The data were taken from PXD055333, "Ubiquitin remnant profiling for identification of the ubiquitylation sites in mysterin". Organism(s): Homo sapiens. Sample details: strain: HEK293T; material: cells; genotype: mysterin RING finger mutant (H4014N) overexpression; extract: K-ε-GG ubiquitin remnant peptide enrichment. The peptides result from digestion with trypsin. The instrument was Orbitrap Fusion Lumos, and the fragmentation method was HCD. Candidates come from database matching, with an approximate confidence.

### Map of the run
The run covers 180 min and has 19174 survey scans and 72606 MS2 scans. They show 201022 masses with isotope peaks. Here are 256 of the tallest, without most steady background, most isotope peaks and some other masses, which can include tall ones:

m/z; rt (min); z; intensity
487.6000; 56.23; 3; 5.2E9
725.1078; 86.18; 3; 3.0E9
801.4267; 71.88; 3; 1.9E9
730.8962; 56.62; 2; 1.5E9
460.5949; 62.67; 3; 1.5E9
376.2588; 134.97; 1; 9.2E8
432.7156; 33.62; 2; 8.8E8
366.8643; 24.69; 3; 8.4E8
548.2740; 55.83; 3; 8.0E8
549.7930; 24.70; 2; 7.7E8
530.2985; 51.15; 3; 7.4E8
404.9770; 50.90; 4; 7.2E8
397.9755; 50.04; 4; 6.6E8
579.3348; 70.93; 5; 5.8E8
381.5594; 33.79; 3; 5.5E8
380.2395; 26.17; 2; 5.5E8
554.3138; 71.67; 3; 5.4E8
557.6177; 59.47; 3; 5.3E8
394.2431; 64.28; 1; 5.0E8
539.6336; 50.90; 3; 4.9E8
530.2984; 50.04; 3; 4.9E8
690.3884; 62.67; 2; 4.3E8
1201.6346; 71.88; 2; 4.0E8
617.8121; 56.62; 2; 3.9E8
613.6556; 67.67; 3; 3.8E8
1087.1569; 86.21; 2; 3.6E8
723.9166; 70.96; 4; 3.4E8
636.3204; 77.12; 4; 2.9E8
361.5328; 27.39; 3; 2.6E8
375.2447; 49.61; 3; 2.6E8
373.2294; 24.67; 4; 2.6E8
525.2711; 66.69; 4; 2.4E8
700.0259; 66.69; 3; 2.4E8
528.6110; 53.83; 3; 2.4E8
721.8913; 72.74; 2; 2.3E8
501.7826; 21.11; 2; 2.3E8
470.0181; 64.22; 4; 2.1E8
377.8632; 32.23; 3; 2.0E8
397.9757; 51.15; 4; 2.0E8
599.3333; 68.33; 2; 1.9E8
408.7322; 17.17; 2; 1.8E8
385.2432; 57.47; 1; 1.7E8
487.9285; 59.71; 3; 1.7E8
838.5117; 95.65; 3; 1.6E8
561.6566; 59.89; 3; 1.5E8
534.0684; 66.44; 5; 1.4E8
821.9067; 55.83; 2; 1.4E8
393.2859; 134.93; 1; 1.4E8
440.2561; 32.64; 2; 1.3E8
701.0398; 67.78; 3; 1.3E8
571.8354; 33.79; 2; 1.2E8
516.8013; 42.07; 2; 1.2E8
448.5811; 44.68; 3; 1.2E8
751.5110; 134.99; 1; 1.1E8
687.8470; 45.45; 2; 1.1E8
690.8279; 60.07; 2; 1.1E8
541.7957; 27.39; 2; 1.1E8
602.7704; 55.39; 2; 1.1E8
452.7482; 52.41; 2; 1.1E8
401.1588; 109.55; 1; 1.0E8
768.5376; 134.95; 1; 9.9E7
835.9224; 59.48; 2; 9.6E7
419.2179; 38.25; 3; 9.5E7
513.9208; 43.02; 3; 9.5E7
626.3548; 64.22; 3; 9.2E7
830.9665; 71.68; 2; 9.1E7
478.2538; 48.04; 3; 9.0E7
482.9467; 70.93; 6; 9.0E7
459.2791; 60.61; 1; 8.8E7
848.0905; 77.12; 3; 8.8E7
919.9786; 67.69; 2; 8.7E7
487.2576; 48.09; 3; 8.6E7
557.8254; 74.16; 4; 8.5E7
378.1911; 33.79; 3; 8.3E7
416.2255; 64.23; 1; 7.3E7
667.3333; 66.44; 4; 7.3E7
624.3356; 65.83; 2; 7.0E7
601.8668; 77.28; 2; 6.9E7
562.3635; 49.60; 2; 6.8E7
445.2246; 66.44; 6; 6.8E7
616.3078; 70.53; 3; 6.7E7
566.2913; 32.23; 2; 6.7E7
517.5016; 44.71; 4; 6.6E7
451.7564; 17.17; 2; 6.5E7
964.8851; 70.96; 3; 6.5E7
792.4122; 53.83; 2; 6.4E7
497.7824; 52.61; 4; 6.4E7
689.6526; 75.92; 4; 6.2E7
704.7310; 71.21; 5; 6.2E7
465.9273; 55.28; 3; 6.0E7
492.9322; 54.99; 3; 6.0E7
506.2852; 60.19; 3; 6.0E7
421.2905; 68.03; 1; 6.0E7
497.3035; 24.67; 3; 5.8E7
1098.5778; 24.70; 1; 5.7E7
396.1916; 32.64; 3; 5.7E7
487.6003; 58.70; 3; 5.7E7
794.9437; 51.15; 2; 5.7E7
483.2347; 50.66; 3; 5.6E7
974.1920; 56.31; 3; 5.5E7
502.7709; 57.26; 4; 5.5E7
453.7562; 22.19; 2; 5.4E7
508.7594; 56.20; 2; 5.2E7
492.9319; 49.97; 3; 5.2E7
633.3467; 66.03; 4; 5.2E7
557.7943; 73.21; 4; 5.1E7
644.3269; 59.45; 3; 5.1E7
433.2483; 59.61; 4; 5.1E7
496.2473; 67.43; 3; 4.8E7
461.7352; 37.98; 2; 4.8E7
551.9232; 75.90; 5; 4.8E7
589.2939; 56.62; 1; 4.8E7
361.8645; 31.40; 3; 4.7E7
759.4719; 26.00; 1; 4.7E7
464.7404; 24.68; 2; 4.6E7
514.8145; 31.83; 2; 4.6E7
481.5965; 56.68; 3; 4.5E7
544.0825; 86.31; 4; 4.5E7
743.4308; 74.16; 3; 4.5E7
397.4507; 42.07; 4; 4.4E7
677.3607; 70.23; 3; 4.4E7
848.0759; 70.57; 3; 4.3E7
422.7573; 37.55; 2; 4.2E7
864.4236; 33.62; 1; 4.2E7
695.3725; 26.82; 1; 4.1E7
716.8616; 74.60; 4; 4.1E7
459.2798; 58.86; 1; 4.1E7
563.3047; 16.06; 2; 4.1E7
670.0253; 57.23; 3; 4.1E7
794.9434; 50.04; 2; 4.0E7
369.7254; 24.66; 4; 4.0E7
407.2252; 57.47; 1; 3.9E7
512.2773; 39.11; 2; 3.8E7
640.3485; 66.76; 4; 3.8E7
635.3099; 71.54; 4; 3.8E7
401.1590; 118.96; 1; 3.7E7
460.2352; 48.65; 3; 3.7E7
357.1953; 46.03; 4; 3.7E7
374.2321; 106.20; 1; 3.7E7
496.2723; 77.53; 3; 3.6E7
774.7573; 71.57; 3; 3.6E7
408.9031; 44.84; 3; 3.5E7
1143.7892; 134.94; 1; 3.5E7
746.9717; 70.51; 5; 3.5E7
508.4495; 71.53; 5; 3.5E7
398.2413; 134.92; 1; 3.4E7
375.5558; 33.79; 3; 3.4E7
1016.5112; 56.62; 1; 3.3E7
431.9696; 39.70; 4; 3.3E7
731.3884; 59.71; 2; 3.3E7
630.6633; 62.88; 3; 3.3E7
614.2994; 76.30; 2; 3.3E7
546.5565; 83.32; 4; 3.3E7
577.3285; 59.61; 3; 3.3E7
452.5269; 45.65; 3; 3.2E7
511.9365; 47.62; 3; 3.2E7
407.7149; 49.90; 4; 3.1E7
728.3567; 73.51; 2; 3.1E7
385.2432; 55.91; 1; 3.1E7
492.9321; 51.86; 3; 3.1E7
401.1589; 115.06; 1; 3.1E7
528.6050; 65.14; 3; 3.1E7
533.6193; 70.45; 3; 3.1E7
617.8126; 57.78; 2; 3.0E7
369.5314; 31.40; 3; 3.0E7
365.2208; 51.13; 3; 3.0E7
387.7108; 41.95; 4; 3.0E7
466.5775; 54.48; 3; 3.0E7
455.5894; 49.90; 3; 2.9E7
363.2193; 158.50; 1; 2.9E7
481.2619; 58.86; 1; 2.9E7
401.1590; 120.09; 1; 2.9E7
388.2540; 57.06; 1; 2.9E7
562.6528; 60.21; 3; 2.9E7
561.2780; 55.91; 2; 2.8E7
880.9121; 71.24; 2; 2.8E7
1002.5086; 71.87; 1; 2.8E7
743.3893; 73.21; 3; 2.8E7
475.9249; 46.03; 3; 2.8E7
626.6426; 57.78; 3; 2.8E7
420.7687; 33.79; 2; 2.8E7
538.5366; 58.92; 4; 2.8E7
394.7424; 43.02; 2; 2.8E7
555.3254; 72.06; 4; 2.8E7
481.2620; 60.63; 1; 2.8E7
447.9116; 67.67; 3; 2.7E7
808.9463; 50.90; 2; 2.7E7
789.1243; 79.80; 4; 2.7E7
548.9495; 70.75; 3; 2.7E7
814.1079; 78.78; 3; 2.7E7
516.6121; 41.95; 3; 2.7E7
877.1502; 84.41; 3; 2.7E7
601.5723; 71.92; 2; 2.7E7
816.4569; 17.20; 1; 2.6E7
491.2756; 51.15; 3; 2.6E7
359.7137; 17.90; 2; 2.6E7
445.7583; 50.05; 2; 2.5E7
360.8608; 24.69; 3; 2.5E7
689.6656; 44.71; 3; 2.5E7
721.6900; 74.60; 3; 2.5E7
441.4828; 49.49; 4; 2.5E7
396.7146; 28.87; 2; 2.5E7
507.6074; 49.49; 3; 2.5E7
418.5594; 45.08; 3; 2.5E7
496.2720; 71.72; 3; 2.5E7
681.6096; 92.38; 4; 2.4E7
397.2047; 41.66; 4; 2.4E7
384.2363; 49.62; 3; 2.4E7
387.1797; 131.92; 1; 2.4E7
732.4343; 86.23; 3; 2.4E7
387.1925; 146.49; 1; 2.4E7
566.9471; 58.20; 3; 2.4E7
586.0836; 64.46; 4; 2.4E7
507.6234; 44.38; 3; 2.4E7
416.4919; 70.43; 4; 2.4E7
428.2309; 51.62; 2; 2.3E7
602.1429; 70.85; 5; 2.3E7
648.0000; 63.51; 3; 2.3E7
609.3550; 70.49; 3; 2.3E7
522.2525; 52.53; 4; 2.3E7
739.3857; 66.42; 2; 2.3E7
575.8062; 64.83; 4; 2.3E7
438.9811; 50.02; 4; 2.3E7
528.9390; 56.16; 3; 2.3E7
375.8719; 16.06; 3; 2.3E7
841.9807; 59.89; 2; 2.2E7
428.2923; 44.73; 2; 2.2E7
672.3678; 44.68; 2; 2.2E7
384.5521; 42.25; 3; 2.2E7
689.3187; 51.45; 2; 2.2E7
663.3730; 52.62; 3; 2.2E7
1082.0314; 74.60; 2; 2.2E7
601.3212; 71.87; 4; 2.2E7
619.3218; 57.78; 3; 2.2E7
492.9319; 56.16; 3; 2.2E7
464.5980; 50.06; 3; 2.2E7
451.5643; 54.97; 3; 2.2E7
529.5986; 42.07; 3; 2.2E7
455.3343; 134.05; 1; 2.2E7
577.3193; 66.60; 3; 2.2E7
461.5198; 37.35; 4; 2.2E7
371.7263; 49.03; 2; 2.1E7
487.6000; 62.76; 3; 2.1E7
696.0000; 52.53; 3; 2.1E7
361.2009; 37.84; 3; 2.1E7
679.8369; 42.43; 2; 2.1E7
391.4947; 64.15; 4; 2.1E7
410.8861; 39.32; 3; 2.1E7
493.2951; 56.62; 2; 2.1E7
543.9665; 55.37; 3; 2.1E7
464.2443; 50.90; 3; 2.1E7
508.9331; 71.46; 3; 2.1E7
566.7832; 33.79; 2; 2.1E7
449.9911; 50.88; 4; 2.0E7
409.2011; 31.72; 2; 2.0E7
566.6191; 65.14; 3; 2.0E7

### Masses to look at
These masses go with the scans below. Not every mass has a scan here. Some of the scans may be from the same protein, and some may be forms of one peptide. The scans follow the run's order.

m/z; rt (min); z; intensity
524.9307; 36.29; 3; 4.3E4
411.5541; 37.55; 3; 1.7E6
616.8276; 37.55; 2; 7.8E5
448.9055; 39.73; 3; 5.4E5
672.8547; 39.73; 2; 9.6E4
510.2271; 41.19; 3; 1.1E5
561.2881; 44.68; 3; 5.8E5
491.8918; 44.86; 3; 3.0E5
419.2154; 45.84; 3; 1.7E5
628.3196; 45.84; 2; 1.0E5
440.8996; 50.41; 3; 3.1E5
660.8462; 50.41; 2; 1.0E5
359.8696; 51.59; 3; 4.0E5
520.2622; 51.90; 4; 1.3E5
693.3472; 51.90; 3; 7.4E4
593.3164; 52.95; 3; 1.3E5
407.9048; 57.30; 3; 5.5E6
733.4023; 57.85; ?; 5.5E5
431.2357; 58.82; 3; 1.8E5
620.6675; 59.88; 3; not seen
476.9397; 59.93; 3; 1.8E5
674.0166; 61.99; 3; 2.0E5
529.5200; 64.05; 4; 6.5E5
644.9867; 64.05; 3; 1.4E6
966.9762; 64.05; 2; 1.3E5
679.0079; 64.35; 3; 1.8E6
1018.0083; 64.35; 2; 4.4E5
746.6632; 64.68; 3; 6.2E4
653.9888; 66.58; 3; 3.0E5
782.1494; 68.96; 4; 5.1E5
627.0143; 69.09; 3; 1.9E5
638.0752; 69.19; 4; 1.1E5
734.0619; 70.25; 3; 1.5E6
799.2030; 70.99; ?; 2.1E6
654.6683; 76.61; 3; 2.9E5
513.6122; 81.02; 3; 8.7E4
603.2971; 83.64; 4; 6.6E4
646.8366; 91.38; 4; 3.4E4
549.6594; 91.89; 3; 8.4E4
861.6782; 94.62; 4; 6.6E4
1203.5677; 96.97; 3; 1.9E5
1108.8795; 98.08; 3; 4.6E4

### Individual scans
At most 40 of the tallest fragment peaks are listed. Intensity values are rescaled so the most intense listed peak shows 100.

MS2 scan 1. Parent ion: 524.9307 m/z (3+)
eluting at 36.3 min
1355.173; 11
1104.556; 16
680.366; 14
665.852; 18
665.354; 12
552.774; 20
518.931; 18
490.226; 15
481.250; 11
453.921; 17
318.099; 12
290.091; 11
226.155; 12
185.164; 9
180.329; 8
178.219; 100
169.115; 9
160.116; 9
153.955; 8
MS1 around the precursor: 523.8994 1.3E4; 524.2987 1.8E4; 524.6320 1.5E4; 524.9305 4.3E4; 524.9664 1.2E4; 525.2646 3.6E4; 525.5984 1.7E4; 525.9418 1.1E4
Labelled peaks: {"y4": 490.226, "p-18^3": 518.931, "y8^2": 552.774, "y10^2": 665.354, "y10^2 isotope": 665.852, "y8": 1104.556}
Rank 1: QDPKPK(+114.04)FQEGER
Conf.: 0.90
Also possible: -
Protein: Mortality factor 4-like protein 1 (MORF4L1, Q9UBU8)

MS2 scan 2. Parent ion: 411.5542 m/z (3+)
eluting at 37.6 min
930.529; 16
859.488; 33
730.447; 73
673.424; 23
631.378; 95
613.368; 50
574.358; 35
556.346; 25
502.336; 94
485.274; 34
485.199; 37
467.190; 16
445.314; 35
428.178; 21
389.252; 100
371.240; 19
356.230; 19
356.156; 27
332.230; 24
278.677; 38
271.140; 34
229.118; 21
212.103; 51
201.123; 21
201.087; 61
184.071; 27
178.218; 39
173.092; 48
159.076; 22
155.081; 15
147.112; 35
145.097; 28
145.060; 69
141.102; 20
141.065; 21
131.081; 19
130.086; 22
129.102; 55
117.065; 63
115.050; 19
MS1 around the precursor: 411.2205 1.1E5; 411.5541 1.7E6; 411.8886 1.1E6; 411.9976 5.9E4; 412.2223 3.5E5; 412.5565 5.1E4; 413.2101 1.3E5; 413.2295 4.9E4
Labelled peaks: {"a2": 117.065, "y1-18": 129.102, "y1-17": 130.086, "int GT-28": 131.081, "int GT-18": 141.065, "b2": 145.060, "int TA-28": 145.097, "y1": 147.112, "int TA-18": 155.081, "int GT": 159.076, "int TA": 173.092, "b3-18": 184.071, "int AE": 201.087, "int EV-28": 201.123, "int EV": 229.118, "b5-18": 356.156, "int LK(+114.04)": 356.230, "y2-18": 371.240, "y2": 389.252, "b6-18": 485.199, "int ELK(+114.04)": 485.274, "y3": 502.336, "y4-18": 613.368, "y4": 631.378, "y5": 730.447, "y6": 859.488, "y7": 930.529}
Rank 1: GSGTAEVELK(+114.04)K
Conf.: 0.99
Also possible: -
Protein: Pyruvate kinase PKM (PKM, P14618)

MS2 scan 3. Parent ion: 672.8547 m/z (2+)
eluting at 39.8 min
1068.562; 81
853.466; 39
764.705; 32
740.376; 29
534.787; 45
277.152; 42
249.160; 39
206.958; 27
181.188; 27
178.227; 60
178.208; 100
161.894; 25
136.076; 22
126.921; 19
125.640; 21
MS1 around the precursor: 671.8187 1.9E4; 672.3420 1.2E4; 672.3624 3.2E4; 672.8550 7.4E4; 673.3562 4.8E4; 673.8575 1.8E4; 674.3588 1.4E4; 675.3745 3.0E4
Labelled peaks: {"immonium Y": 136.076, "a2": 249.160, "b2": 277.152, "y8^2": 534.787, "y5": 740.376, "y6": 853.466, "y8": 1068.562}
Rank 1: YLSQLK(+114.04)DAHR
Conf.: 0.90
Also possible: -
Protein: Coatomer subunit epsilon (COPE, O14579)

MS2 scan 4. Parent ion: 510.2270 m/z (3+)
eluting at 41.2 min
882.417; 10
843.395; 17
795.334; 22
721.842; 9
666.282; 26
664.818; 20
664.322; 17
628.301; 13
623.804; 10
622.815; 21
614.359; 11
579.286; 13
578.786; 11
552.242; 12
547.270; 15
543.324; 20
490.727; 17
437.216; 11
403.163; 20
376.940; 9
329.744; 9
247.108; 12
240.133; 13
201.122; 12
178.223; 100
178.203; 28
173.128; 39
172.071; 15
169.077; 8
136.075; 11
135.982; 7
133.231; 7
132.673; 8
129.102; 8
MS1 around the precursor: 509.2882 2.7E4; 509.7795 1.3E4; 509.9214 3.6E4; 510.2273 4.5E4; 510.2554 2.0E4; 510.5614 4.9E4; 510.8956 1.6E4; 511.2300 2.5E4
Labelled peaks: {"immonium Y": 136.075, "b3-18": 403.163, "y3": 437.216, "y4": 552.242, "y5": 666.282, "y6": 795.334}
Rank 1: EYQAK(+114.04)ENDFDR
Conf.: 0.90
Also possible: -
Protein: Coatomer subunit epsilon (COPE, O14579)

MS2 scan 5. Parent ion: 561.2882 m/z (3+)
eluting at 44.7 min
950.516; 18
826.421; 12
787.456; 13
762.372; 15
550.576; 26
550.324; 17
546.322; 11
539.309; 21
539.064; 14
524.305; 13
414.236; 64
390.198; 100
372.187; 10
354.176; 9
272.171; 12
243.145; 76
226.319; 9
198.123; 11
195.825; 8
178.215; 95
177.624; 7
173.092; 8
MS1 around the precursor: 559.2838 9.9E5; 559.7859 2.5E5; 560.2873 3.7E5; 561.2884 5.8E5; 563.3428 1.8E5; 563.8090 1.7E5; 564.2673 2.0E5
Labelled peaks: none
Rank 1: no peptide assigned

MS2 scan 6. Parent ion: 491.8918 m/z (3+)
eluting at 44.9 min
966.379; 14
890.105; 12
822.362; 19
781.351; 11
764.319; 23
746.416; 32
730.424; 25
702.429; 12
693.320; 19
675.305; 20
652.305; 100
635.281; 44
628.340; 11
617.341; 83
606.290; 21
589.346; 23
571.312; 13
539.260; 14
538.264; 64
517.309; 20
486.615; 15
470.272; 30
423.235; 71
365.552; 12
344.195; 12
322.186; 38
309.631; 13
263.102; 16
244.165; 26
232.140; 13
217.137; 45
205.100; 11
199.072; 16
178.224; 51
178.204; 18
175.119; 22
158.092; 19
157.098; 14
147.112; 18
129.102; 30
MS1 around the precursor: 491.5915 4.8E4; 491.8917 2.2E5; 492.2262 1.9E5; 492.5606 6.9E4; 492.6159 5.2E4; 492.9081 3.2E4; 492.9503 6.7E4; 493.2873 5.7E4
Labelled peaks: {"y1-17": 158.092, "y1": 175.119, "int FD": 263.102, "y2": 322.186, "b2": 344.195, "y3": 423.235, "y4": 538.264, "b4": 606.290, "y5-17": 635.281, "y5": 652.305, "b5-18": 675.305, "b5": 693.320, "y6-17": 764.319, "y6": 781.351, "b6": 822.362, "y8-17": 966.379}
Rank 1: K(+114.04)TFDSENDTFR
Conf.: 0.99
Also possible: -
Protein: ER lumen protein-retaining receptor 3 (KDELR3, O43731)

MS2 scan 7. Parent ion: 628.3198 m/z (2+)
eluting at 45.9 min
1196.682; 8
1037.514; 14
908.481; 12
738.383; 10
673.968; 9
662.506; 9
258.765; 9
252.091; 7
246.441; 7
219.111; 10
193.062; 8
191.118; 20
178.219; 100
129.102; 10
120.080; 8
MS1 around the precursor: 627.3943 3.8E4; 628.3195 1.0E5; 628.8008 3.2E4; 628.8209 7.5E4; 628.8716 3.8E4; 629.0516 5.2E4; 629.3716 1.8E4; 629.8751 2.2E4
Labelled peaks: {"immonium F": 120.080, "y1-18": 129.102, "a2": 191.118, "b2": 219.111, "y5": 738.383, "y7": 908.481, "y8": 1037.514}
Rank 1: AFEAVDK(+114.04)AYK
Conf.: 0.85
Also possible: something unlisted (confidence 0.15)
Protein: DnaJ homolog subfamily C member 8 (DNAJC8, O75937)

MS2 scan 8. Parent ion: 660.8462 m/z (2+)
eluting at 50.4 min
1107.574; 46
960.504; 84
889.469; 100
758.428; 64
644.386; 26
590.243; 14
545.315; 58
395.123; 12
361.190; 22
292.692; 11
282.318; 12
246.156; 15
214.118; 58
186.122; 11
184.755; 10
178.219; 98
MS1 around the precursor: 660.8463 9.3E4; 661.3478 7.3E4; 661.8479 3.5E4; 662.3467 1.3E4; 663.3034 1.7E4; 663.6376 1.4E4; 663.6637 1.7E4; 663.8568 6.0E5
Labelled peaks: {"a2": 186.122, "b2": 214.118, "y2": 246.156, "b3": 361.190, "y4": 545.315, "y5": 644.386, "y6": 758.428, "y7": 889.469, "y8": 960.504, "y9": 1107.574}
Rank 1: VNFAMNVGK(+114.04)AR
Conf.: 0.99
Also possible: -
Protein: Pyruvate kinase PKM (PKM, P14618)

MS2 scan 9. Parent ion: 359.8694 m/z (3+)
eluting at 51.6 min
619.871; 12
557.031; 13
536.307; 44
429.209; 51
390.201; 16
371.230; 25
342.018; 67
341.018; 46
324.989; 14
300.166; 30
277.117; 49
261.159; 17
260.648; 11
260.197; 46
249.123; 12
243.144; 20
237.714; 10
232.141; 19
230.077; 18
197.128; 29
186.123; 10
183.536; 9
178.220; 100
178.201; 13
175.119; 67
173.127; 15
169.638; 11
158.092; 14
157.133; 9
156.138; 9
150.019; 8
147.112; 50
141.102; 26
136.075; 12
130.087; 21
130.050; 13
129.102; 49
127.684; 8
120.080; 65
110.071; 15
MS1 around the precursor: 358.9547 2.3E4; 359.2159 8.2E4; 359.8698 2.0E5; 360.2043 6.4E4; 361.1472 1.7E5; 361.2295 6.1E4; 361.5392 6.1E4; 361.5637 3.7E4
Labelled peaks: {"immonium F": 120.080, "y1-18": 129.102, "y1-17": 130.087, "y1": 147.112, "y2": 260.197, "b2": 300.166, "y3-18": 371.230, "int EIF": 390.201, "b3": 429.209, "y4": 536.307}
Rank 1: K(+114.04)GEIFELK
Conf.: 0.99
Also possible: -
Protein: AP-1 complex subunit beta-1 (AP1B1, Q10567) (or a close relative)

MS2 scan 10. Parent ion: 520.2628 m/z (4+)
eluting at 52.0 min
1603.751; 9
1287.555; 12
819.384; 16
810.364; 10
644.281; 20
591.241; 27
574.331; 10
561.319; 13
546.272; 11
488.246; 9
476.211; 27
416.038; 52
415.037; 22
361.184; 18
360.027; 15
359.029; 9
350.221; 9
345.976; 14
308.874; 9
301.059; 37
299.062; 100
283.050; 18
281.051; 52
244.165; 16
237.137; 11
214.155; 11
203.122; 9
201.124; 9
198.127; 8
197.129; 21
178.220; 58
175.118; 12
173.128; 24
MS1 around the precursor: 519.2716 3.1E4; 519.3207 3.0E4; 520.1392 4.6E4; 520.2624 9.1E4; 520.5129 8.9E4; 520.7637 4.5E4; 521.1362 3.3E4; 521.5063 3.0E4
Labelled peaks: {"y1": 175.118, "a2": 214.155, "y3": 361.184, "y4": 476.211, "y16^4": 488.246, "y5": 591.241, "y10^2": 644.281, "y10": 1287.555}
Rank 1: QLSILVHPDK(+114.04)NQDDADR
Conf.: 0.90
Also possible: -
Protein: DnaJ homolog subfamily C member 8 (DNAJC8, O75937)

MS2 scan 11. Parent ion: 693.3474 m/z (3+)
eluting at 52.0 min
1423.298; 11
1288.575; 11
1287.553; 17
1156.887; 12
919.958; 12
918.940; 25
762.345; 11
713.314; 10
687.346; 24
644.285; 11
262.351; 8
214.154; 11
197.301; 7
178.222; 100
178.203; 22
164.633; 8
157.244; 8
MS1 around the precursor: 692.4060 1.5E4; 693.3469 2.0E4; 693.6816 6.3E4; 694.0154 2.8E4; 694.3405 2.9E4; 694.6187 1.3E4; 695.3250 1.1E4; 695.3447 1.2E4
Labelled peaks: {"a2": 214.154, "y10^2": 644.285, "p-18^3": 687.346, "y12^2": 762.345, "y15^2": 918.940, "y10": 1287.553}
Rank 1: QLSILVHPDK(+114.04)NQDDADR
Conf.: 0.60
Also possible: something unlisted (confidence 0.40)
Protein: DnaJ homolog subfamily C member 8 (DNAJC8, O75937), if the peptide is right

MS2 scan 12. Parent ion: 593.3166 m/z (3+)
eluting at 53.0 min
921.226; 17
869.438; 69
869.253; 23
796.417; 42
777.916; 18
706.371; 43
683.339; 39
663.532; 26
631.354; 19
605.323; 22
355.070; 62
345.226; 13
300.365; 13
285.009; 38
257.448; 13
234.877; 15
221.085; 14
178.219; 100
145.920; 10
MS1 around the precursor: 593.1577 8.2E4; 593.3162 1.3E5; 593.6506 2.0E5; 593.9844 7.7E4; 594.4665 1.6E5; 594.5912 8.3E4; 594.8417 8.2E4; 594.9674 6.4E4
Labelled peaks: {"y4": 605.323, "b6": 683.339, "y5": 706.371, "b7": 796.417, "y6": 869.438}
Rank 1: DVKPENLLYTSK(+114.04)EK
Conf.: 0.80
Also possible: DVKPENLLYTSKEK(+114.04) (confidence 0.10)
The fragments leave the site open.
Protein: MAP kinase-activated protein kinase 3 (MAPKAPK3, Q16644)

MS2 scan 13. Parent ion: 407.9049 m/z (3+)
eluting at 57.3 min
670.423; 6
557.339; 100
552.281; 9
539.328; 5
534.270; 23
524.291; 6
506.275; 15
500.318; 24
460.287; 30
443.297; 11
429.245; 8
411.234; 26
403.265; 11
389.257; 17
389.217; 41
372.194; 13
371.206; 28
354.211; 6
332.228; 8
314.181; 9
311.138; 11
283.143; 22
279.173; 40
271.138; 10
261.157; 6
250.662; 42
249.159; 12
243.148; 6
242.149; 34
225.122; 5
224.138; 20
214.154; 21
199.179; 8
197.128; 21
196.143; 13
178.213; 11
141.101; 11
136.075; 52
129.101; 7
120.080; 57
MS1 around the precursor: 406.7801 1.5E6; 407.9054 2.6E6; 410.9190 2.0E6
Labelled peaks: {"immonium F": 120.080, "y1-18": 129.101, "immonium Y": 136.075, "a2": 214.154, "b2-18": 224.138, "b2-17": 225.122, "b2": 242.149, "int LF": 261.157, "y4^2": 279.173, "int FY-28": 283.143, "int FY": 311.138, "int AK(+114.04)": 314.181, "b3-18": 371.206, "b3-17": 372.194, "b3": 389.217, "int PAK(+114.04)": 411.234, "y3": 460.287, "b4-18": 534.270, "y4-18": 539.328, "b4": 552.281, "y4": 557.339, "y5": 670.423}
Rank 1: QLFYLPAK(+114.04)K
Conf.: 0.85
Also possible: QLFYLPAKK(+114.04) (confidence 0.15)
The fragments leave the site open.
Protein: Mortality factor 4-like protein 1 (MORF4L1, Q9UBU8)

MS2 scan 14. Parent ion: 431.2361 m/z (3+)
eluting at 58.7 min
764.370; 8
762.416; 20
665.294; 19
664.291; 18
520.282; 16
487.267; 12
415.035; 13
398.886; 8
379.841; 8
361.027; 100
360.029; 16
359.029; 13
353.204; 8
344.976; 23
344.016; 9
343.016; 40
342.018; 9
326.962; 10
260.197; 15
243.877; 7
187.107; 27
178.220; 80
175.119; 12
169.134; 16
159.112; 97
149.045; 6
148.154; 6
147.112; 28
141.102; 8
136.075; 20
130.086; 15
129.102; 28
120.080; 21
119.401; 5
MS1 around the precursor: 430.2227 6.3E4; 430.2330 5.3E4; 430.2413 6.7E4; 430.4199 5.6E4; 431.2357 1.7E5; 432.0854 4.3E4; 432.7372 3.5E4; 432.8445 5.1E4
Labelled peaks: {"y1-18": 129.102, "y1-17": 130.086, "y1": 147.112, "a2": 159.112, "b2": 187.107, "y2": 260.197, "y4": 520.282, "y5": 762.416}
Rank 1: SVETLK(+114.04)EMIK
Conf.: 0.99
Also possible: -
Protein: Pyruvate kinase PKM (PKM, P14618)

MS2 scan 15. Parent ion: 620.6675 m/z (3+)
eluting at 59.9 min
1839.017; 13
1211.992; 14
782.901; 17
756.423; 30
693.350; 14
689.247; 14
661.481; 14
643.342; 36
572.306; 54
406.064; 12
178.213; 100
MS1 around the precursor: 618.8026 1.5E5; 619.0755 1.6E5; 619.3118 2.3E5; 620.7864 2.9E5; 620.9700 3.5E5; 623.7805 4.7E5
Labelled peaks: {"y5": 572.306, "y6": 643.342, "y7": 756.423}
Rank 1: AAVSQYEK(+114.04)IIAPAEQK
Conf.: 0.60
Also possible: something unlisted (confidence 0.40)
Protein: Cytoplasmic dynein 2 heavy chain 1 (DYNC2H1, Q8NCM8), if the peptide is right

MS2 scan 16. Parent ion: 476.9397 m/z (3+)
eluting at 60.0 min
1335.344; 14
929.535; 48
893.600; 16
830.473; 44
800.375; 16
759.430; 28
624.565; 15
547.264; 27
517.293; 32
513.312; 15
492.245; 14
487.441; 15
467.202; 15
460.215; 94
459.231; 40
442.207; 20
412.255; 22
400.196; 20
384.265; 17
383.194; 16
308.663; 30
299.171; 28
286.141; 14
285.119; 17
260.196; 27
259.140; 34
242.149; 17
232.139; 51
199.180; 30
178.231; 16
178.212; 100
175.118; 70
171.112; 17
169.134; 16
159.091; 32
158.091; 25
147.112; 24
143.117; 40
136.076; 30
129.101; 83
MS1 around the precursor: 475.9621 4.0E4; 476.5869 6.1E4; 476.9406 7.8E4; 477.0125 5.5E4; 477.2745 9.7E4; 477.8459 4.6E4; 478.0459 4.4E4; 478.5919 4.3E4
Labelled peaks: {"y1-18": 129.101, "a2": 143.117, "y1": 147.112, "b2": 171.112, "y2": 260.196, "b3": 286.141, "y5": 517.293, "y6": 759.430, "y7": 830.473, "y8": 929.535}
Rank 1: VADTIVAK(+114.04)AADLK
Conf.: 0.99
Also possible: -
Protein: Cytoplasmic dynein 2 heavy chain 1 (DYNC2H1, Q8NCM8)

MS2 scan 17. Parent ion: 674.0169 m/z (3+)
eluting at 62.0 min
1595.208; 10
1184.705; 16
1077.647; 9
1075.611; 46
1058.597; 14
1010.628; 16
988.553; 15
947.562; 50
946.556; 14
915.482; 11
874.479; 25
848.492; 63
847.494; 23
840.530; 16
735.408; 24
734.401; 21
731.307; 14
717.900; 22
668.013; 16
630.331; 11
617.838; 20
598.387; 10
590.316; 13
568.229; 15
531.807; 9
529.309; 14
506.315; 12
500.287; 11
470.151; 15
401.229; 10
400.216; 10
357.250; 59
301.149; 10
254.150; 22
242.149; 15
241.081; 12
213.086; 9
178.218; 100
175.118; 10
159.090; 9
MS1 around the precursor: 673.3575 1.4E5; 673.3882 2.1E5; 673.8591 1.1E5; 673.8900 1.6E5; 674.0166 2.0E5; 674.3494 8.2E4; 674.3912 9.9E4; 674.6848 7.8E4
Labelled peaks: {"b2-17": 241.081, "y3": 357.250, "b5-17": 470.151, "b6-18": 568.229, "y5": 598.387, "p-18^3": 668.013, "y12^2": 717.900, "b7-18": 731.307, "y6": 840.530, "y8": 1010.628, "y10": 1184.705}
Rank 1: QEDGGVYSSSGLK(+114.04)QIPIK
Conf.: 0.90
Also possible: -
Protein: Tyrosine-protein kinase Fer (FER, P16591)

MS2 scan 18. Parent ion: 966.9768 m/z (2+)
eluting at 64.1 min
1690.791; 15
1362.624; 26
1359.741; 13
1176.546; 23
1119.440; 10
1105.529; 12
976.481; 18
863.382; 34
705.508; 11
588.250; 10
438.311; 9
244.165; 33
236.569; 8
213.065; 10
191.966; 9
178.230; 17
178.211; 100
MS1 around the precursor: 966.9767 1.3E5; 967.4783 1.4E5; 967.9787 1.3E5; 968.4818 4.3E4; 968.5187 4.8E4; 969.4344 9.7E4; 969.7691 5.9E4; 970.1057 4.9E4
Labelled peaks: {"y2": 244.165, "y8": 863.382, "y9": 976.481, "y10": 1105.529, "y11": 1176.546, "y12": 1362.624}
Rank 1: ISK(+114.04)QWAEIGFQGDDPK
Conf.: 0.90
Also possible: -
Protein: ELMO domain-containing protein 2 (ELMOD2, Q8IZ81)

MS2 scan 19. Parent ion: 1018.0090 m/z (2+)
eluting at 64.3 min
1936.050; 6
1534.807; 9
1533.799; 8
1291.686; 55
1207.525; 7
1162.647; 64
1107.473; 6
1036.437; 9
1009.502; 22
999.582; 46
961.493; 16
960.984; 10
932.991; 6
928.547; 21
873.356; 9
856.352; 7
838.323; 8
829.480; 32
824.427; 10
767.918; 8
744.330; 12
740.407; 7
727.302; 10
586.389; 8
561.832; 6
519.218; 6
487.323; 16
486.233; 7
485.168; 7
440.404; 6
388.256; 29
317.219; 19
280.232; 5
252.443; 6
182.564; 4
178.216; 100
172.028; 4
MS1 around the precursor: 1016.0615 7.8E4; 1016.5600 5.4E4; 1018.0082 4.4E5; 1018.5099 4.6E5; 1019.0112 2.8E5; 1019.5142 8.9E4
Labelled peaks: {"y3": 317.219, "y4": 388.256, "b5-17": 485.168, "int NK(+114.04)E": 486.233, "y5": 487.323, "y6": 586.389, "b6-17": 727.302, "b6": 744.330, "y14^2": 824.427, "y8": 829.480, "b7-17": 856.352, "b7": 873.356, "y9": 928.547, "y10": 999.582, "p-17^2": 1009.502, "b8": 1036.437, "b9": 1107.473, "y11": 1162.647, "y12": 1291.686}
Rank 1: GNTDNK(+114.04)EYAVNEVVAGIK
Conf.: 0.99
Also possible: -
Protein: Mortality factor 4-like protein 1 (MORF4L1, Q9UBU8)

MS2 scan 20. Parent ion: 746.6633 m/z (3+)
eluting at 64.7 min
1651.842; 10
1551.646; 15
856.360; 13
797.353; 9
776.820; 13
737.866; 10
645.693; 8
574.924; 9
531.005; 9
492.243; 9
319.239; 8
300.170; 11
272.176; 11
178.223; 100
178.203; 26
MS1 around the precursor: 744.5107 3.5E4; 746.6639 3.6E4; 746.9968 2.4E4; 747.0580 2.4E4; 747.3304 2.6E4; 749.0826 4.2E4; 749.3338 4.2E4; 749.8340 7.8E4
Labelled peaks: {"a2": 272.176, "b2": 300.170, "y4": 492.243, "y13^2": 856.360, "y12": 1551.646}
Rank 1: LWNLC(+57.02)PDNMEAC(+57.02)K(+114.04)SETR
Conf.: 0.90
Also possible: -
Protein: THO complex subunit 1 (THOC1, Q96FV9)

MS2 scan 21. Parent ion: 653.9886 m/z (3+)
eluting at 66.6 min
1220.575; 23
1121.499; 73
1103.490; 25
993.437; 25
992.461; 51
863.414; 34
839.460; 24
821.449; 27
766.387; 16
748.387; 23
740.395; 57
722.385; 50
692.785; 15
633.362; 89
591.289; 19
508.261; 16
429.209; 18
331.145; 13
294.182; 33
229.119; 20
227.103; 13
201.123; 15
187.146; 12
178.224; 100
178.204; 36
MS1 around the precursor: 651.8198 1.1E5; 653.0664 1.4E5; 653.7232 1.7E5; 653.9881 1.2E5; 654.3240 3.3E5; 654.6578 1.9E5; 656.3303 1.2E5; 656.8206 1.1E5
Labelled peaks: {"int VE-28": 201.123, "int PE": 227.103, "int VE": 229.119, "y2": 294.182, "b3": 429.209, "y5": 633.362, "b6-18": 722.385, "b6": 740.395, "y6": 748.387, "y13^2": 766.387, "b7-18": 821.449, "b7": 839.460, "y7": 863.414, "y8": 992.461, "y9-18": 1103.490, "y9": 1121.499, "y10": 1220.575}
Rank 1: EGK(+114.04)PTIVEEDDPELFK
Conf.: 0.99
Also possible: -
Protein: DnaJ homolog subfamily C member 8 (DNAJC8, O75937)

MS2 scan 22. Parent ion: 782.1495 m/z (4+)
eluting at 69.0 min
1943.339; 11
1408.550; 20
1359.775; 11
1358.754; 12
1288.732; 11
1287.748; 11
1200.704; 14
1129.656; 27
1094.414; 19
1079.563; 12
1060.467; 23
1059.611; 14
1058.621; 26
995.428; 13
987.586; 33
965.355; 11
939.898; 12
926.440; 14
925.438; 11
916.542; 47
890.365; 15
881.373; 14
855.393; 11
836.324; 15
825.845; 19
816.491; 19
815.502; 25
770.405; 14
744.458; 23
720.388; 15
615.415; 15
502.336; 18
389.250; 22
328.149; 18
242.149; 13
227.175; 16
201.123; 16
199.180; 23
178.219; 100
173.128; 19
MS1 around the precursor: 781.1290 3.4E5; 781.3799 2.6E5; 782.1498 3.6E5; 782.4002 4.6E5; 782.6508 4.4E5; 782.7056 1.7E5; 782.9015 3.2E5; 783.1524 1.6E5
Labelled peaks: none
Rank 1: unidentified

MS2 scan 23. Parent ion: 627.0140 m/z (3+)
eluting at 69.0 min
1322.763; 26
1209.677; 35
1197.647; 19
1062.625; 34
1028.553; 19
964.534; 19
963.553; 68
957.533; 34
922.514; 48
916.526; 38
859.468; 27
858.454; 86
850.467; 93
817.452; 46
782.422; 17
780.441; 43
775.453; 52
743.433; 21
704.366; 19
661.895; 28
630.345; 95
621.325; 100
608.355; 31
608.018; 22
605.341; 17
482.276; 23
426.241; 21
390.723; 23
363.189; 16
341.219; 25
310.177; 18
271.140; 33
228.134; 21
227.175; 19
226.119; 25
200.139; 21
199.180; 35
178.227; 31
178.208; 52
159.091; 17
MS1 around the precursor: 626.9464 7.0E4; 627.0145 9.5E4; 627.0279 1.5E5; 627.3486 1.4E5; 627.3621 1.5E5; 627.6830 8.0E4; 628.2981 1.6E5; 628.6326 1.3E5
Labelled peaks: {"int PGA": 226.119, "int GVN": 271.140, "y3": 363.189, "b7^2": 390.723, "b8^2": 426.241, "b5-18": 608.355, "y6": 630.345, "y7": 743.433, "b7": 780.441, "y8": 858.454, "b9": 922.514, "y9": 957.533, "y10": 1028.553}
Rank 1: K(+114.04)GVNLPGAAVDLPAVSEK
Conf.: 0.90
Also possible: -
Protein: Pyruvate kinase PKM (PKM, P14618)

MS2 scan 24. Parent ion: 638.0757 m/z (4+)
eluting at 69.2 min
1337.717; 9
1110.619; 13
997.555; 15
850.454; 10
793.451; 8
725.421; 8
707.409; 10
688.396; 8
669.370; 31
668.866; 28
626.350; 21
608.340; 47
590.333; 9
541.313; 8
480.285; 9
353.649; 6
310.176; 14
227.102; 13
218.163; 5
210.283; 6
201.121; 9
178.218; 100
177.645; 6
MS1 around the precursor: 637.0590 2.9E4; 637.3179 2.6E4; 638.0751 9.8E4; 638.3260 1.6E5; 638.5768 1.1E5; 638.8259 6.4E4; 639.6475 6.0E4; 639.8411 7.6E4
Labelled peaks: {"int PE": 227.102, "y2": 310.176, "y4": 480.285, "int K(+114.04)QAV": 541.313, "y5": 608.340, "b6": 626.350, "y10^2": 668.866, "y10^2 isotope": 669.370, "b7-18": 707.409, "b7": 725.421, "y7": 997.555, "y8": 1110.619}
Rank 1: EGKPTIVEEDDPELFK(+114.04)QAVYK
Conf.: 0.90
Also possible: -
Protein: DnaJ homolog subfamily C member 8 (DNAJC8, O75937)

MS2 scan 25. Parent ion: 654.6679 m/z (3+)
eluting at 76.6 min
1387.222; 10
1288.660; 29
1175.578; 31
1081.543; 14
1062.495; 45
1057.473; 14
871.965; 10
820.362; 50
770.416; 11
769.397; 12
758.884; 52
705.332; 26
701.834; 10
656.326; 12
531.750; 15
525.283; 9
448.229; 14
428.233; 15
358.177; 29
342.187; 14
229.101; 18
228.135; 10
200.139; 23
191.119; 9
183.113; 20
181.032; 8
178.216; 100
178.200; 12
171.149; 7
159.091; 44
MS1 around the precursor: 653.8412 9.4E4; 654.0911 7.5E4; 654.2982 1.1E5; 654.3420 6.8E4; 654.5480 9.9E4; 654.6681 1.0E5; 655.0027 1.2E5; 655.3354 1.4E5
Labelled peaks: {"immonium W": 159.091, "a2": 200.139, "b2": 228.135, "int PM": 229.101, "int PML": 342.187, "b3-17": 358.177, "b4-18": 428.233, "y3": 448.229, "b5-18": 525.283, "y7^2": 531.750, "b6-18": 656.326, "y10-17^2": 701.834, "y5": 705.332, "y11^2": 758.884, "b7-18": 769.397, "y6": 820.362, "y7": 1062.495, "y8": 1175.578, "y9": 1288.660}
Rank 1: QVFAPMLLK(+114.04)DQEWSR
Conf.: 0.99
Also possible: -
Protein: Cytoplasmic dynein 2 heavy chain 1 (DYNC2H1, Q8NCM8)

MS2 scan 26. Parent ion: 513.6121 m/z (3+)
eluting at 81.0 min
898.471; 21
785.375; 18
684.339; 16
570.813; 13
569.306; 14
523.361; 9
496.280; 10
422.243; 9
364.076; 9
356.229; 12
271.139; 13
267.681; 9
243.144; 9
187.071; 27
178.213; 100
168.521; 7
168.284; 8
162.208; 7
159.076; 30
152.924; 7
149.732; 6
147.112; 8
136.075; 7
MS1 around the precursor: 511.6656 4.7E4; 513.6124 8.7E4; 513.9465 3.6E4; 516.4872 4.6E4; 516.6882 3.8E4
Labelled peaks: {"y1": 147.112, "a2": 159.076, "b2": 187.071, "int LK(+114.04)": 356.229, "y4": 422.243, "y5": 569.306, "y9^2": 570.813, "y6": 684.339, "y7": 785.375, "y8": 898.471}
Rank 1: DAVLK(+114.04)LTDFGFAK
Conf.: 0.99
Also possible: -
Protein: MAP kinase-activated protein kinase 3 (MAPKAPK3, Q16644)

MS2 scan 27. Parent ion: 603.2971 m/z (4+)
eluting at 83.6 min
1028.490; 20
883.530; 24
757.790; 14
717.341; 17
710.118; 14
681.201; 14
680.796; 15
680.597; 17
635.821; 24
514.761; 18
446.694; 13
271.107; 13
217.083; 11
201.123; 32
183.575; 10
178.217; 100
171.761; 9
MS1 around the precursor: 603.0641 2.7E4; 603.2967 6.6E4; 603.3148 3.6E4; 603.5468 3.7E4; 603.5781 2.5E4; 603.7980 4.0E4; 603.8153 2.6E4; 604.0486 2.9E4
Labelled peaks: {"y7^2": 514.761, "y9^2": 635.821, "y10^2": 717.341, "y7": 1028.490}
Rank 1: FSLDAAAGMLYLESK(+114.04)NC(+57.02)IHR
Conf.: 0.60
Also possible: something unlisted (confidence 0.40)
Protein: Tyrosine-protein kinase Fer (FER, P16591), if the peptide is right

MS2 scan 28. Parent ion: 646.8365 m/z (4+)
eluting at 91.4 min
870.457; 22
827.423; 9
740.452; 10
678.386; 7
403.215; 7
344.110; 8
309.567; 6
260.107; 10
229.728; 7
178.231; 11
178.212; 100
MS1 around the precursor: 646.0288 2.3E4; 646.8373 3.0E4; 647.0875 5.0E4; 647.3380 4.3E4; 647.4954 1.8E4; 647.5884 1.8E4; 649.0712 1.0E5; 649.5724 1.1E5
Labelled peaks: {"b2": 260.107, "y5": 740.452, "b7-18": 827.423, "y14^2": 870.457}
Rank 1: VC(+57.02)PFLIDPSSQATEWLK(+114.04)THLK
Conf.: 0.55
Also possible: something unlisted (confidence 0.45)
Protein: Cytoplasmic dynein 2 heavy chain 1 (DYNC2H1, Q8NCM8), if the peptide is right

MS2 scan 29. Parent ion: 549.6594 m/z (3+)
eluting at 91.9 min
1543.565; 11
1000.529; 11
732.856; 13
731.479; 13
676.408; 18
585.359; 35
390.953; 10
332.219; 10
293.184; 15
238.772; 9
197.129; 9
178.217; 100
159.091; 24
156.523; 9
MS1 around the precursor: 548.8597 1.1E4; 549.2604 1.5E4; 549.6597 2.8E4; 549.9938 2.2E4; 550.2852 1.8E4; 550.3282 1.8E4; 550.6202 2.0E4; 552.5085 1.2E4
Labelled peaks: {"immonium W": 159.091, "y5^2": 293.184, "y5": 585.359, "b6": 676.408}
Rank 1: NLHLVVSWLPVLEK
Conf.: 0.60
Also possible: something unlisted (confidence 0.40)
Protein: Cytoplasmic dynein 2 heavy chain 1 (DYNC2H1, Q8NCM8), if the peptide is right

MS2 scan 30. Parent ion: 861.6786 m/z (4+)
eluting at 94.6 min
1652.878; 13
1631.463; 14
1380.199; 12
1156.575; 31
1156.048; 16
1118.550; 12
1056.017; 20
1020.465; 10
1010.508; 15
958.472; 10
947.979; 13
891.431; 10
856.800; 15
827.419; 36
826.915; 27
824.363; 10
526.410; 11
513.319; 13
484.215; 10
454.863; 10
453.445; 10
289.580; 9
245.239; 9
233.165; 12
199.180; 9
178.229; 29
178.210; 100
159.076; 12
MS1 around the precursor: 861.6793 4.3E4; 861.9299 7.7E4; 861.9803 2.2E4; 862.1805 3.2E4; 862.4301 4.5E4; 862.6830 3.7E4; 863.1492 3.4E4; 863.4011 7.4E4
Labelled peaks: {"b2": 159.076, "y5": 513.319, "y14^2": 826.915, "y14^2 isotope": 827.419, "y15^2": 947.979, "b11": 1020.465, "y17^2": 1056.017, "b22-18^2": 1156.575}
Rank 1: SALGSSALSDMISISEK(+114.04)PLAEQDWYHGAIPR
Conf.: 0.60
Also possible: something unlisted (confidence 0.40)
Protein: Tyrosine-protein kinase Fer (FER, P16591), if the peptide is right

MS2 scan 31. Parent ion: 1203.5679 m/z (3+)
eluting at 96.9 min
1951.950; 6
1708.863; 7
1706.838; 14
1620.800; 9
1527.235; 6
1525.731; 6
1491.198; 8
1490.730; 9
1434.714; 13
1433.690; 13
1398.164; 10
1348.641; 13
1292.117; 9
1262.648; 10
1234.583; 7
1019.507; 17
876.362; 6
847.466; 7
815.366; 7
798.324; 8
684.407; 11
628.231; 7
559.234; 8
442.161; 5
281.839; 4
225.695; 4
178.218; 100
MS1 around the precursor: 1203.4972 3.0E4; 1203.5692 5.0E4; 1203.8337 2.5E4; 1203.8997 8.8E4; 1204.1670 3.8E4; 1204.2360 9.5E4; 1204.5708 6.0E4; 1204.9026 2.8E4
Labelled peaks: {"b5-18": 442.161, "b6": 559.234, "y6": 684.407, "b9-17": 798.324, "b9": 815.366, "y7": 847.466, "y9": 1019.507, "y28^2": 1525.731, "y15": 1706.838}
Rank 1: AEGSDVANAVLDGADC(+57.02)IMLSGETAK(+114.04)GDYPLEAVR
Conf.: 0.60
Also possible: something unlisted (confidence 0.40)
Protein: Pyruvate kinase PKM (PKM, P14618), if the peptide is right

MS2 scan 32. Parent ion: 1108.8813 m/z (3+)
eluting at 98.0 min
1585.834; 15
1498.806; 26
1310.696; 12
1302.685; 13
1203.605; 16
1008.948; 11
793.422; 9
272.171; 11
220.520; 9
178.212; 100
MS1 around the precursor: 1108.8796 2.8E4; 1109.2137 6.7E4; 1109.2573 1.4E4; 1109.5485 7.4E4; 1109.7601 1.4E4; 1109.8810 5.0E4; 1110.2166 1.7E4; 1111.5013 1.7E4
Labelled peaks: {"y2": 272.171, "y13^2": 793.422, "y9": 1203.605, "y10": 1302.685, "y12": 1498.806, "y13": 1585.834}
Rank 1: SC(+57.02)FGFEGLLGAEDLSGVSPVVC(+57.02)SK(+114.04)LTEVPR
Conf.: 0.60
Also possible: something unlisted (confidence 0.40)
Protein: Sororin (CDCA5, Q96FF9), if the peptide is right

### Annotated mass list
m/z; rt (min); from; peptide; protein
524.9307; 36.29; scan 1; QDPKPK(+114.04)FQEGER; MORF4L1
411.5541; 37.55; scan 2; GSGTAEVELK(+114.04)K; PKM
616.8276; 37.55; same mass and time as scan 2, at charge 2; GSGTAEVELK(+114.04)K; PKM
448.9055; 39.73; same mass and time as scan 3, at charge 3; YLSQLK(+114.04)DAHR; COPE
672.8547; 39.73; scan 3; YLSQLK(+114.04)DAHR; COPE
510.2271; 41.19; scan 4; EYQAK(+114.04)ENDFDR; COPE
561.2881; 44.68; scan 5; unassigned; -
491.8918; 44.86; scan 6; K(+114.04)TFDSENDTFR; KDELR3
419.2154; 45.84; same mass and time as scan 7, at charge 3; AFEAVDK(+114.04)AYK; DNAJC8
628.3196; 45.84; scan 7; AFEAVDK(+114.04)AYK; DNAJC8
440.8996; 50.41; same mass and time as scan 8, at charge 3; VNFAMNVGK(+114.04)AR; PKM
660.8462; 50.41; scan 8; VNFAMNVGK(+114.04)AR; PKM
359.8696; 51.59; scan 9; K(+114.04)GEIFELK; AP1B1 (or a close relative)
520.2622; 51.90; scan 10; QLSILVHPDK(+114.04)NQDDADR; DNAJC8
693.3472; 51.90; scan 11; QLSILVHPDK(+114.04)NQDDADR (uncertain); DNAJC8, if the peptide is right
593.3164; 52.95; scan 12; DVKPENLLYTSK(+114.04)EK (site uncertain); MAPKAPK3
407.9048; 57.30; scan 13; QLFYLPAK(+114.04)K (site uncertain); MORF4L1
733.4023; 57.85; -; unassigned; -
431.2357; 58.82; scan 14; SVETLK(+114.04)EMIK; PKM
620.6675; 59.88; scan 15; AAVSQYEK(+114.04)IIAPAEQK (uncertain); DYNC2H1, if the peptide is right
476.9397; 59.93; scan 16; VADTIVAK(+114.04)AADLK; DYNC2H1
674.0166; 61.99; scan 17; QEDGGVYSSSGLK(+114.04)QIPIK; FER
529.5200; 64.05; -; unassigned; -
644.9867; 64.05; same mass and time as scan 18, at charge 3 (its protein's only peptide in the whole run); ISK(+114.04)QWAEIGFQGDDPK; ELMOD2 (rests on one peptide)
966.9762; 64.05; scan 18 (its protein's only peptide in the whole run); ISK(+114.04)QWAEIGFQGDDPK; ELMOD2 (rests on one peptide)
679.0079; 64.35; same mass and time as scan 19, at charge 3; GNTDNK(+114.04)EYAVNEVVAGIK; MORF4L1
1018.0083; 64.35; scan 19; GNTDNK(+114.04)EYAVNEVVAGIK; MORF4L1
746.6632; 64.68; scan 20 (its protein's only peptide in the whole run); LWNLC(+57.02)PDNMEAC(+57.02)K(+114.04)SETR; THOC1 (rests on one peptide)
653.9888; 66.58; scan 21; EGK(+114.04)PTIVEEDDPELFK; DNAJC8
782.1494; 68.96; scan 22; unassigned; -
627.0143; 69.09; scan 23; K(+114.04)GVNLPGAAVDLPAVSEK; PKM
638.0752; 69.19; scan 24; EGKPTIVEEDDPELFK(+114.04)QAVYK; DNAJC8
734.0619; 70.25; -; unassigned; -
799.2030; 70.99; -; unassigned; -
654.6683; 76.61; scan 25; QVFAPMLLK(+114.04)DQEWSR; DYNC2H1
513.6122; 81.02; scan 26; DAVLK(+114.04)LTDFGFAK; MAPKAPK3
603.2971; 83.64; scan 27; FSLDAAAGMLYLESK(+114.04)NC(+57.02)IHR (uncertain); FER, if the peptide is right
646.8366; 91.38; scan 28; VC(+57.02)PFLIDPSSQATEWLK(+114.04)THLK (uncertain); DYNC2H1, if the peptide is right
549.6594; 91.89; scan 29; NLHLVVSWLPVLEK (uncertain); DYNC2H1, if the peptide is right
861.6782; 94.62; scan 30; SALGSSALSDMISISEK(+114.04)PLAEQDWYHGAIPR (uncertain); FER, if the peptide is right
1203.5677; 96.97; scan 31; AEGSDVANAVLDGADC(+57.02)IMLSGETAK(+114.04)GDYPLEAVR (uncertain); PKM, if the peptide is right
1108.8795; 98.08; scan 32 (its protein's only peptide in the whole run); SC(+57.02)FGFEGLLGAEDLSGVSPVVC(+57.02)SK(+114.04)LTEVPR (uncertain); CDCA5, if the peptide is right (rests on one peptide)

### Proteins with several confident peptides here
- Scans 1, 13 and 19: 3 peptides of Mortality factor 4-like protein 1 (MORF4L1, Q9UBU8). These scans cover residues 5-16, 219-227 and 244-261 of its 362 residues.
- Scans 2, 8, 14 and 23: 4 peptides of Pyruvate kinase PKM (PKM, P14618). These scans cover residues 57-66, 126-136, 207-224 and 490-500 of its 531 residues. Scan 31 may belong here too.
- Scans 3 and 4: 2 peptides of Coatomer subunit epsilon (COPE, O14579). These scans cover residues 273-282 and 289-299 of its 308 residues.
- Scans 7, 10, 21 and 24: 4 peptides of DnaJ homolog subfamily C member 8 (DNAJC8, O75937). These scans cover residues 79-95, 99-108 and 144-164 of its 253 residues. Scan 11 may belong here too.
- Scans 12 and 26: 2 peptides of MAP kinase-activated protein kinase 3 (MAPKAPK3, Q16644). These scans cover residues 166-192 of its 382 residues.
- Scans 16 and 25: 2 peptides of Cytoplasmic dynein 2 heavy chain 1 (DYNC2H1, Q8NCM8). These scans cover residues 114-128 and 1236-1248 of its 4307 residues. Scans 15, 28 and 29 may belong here too.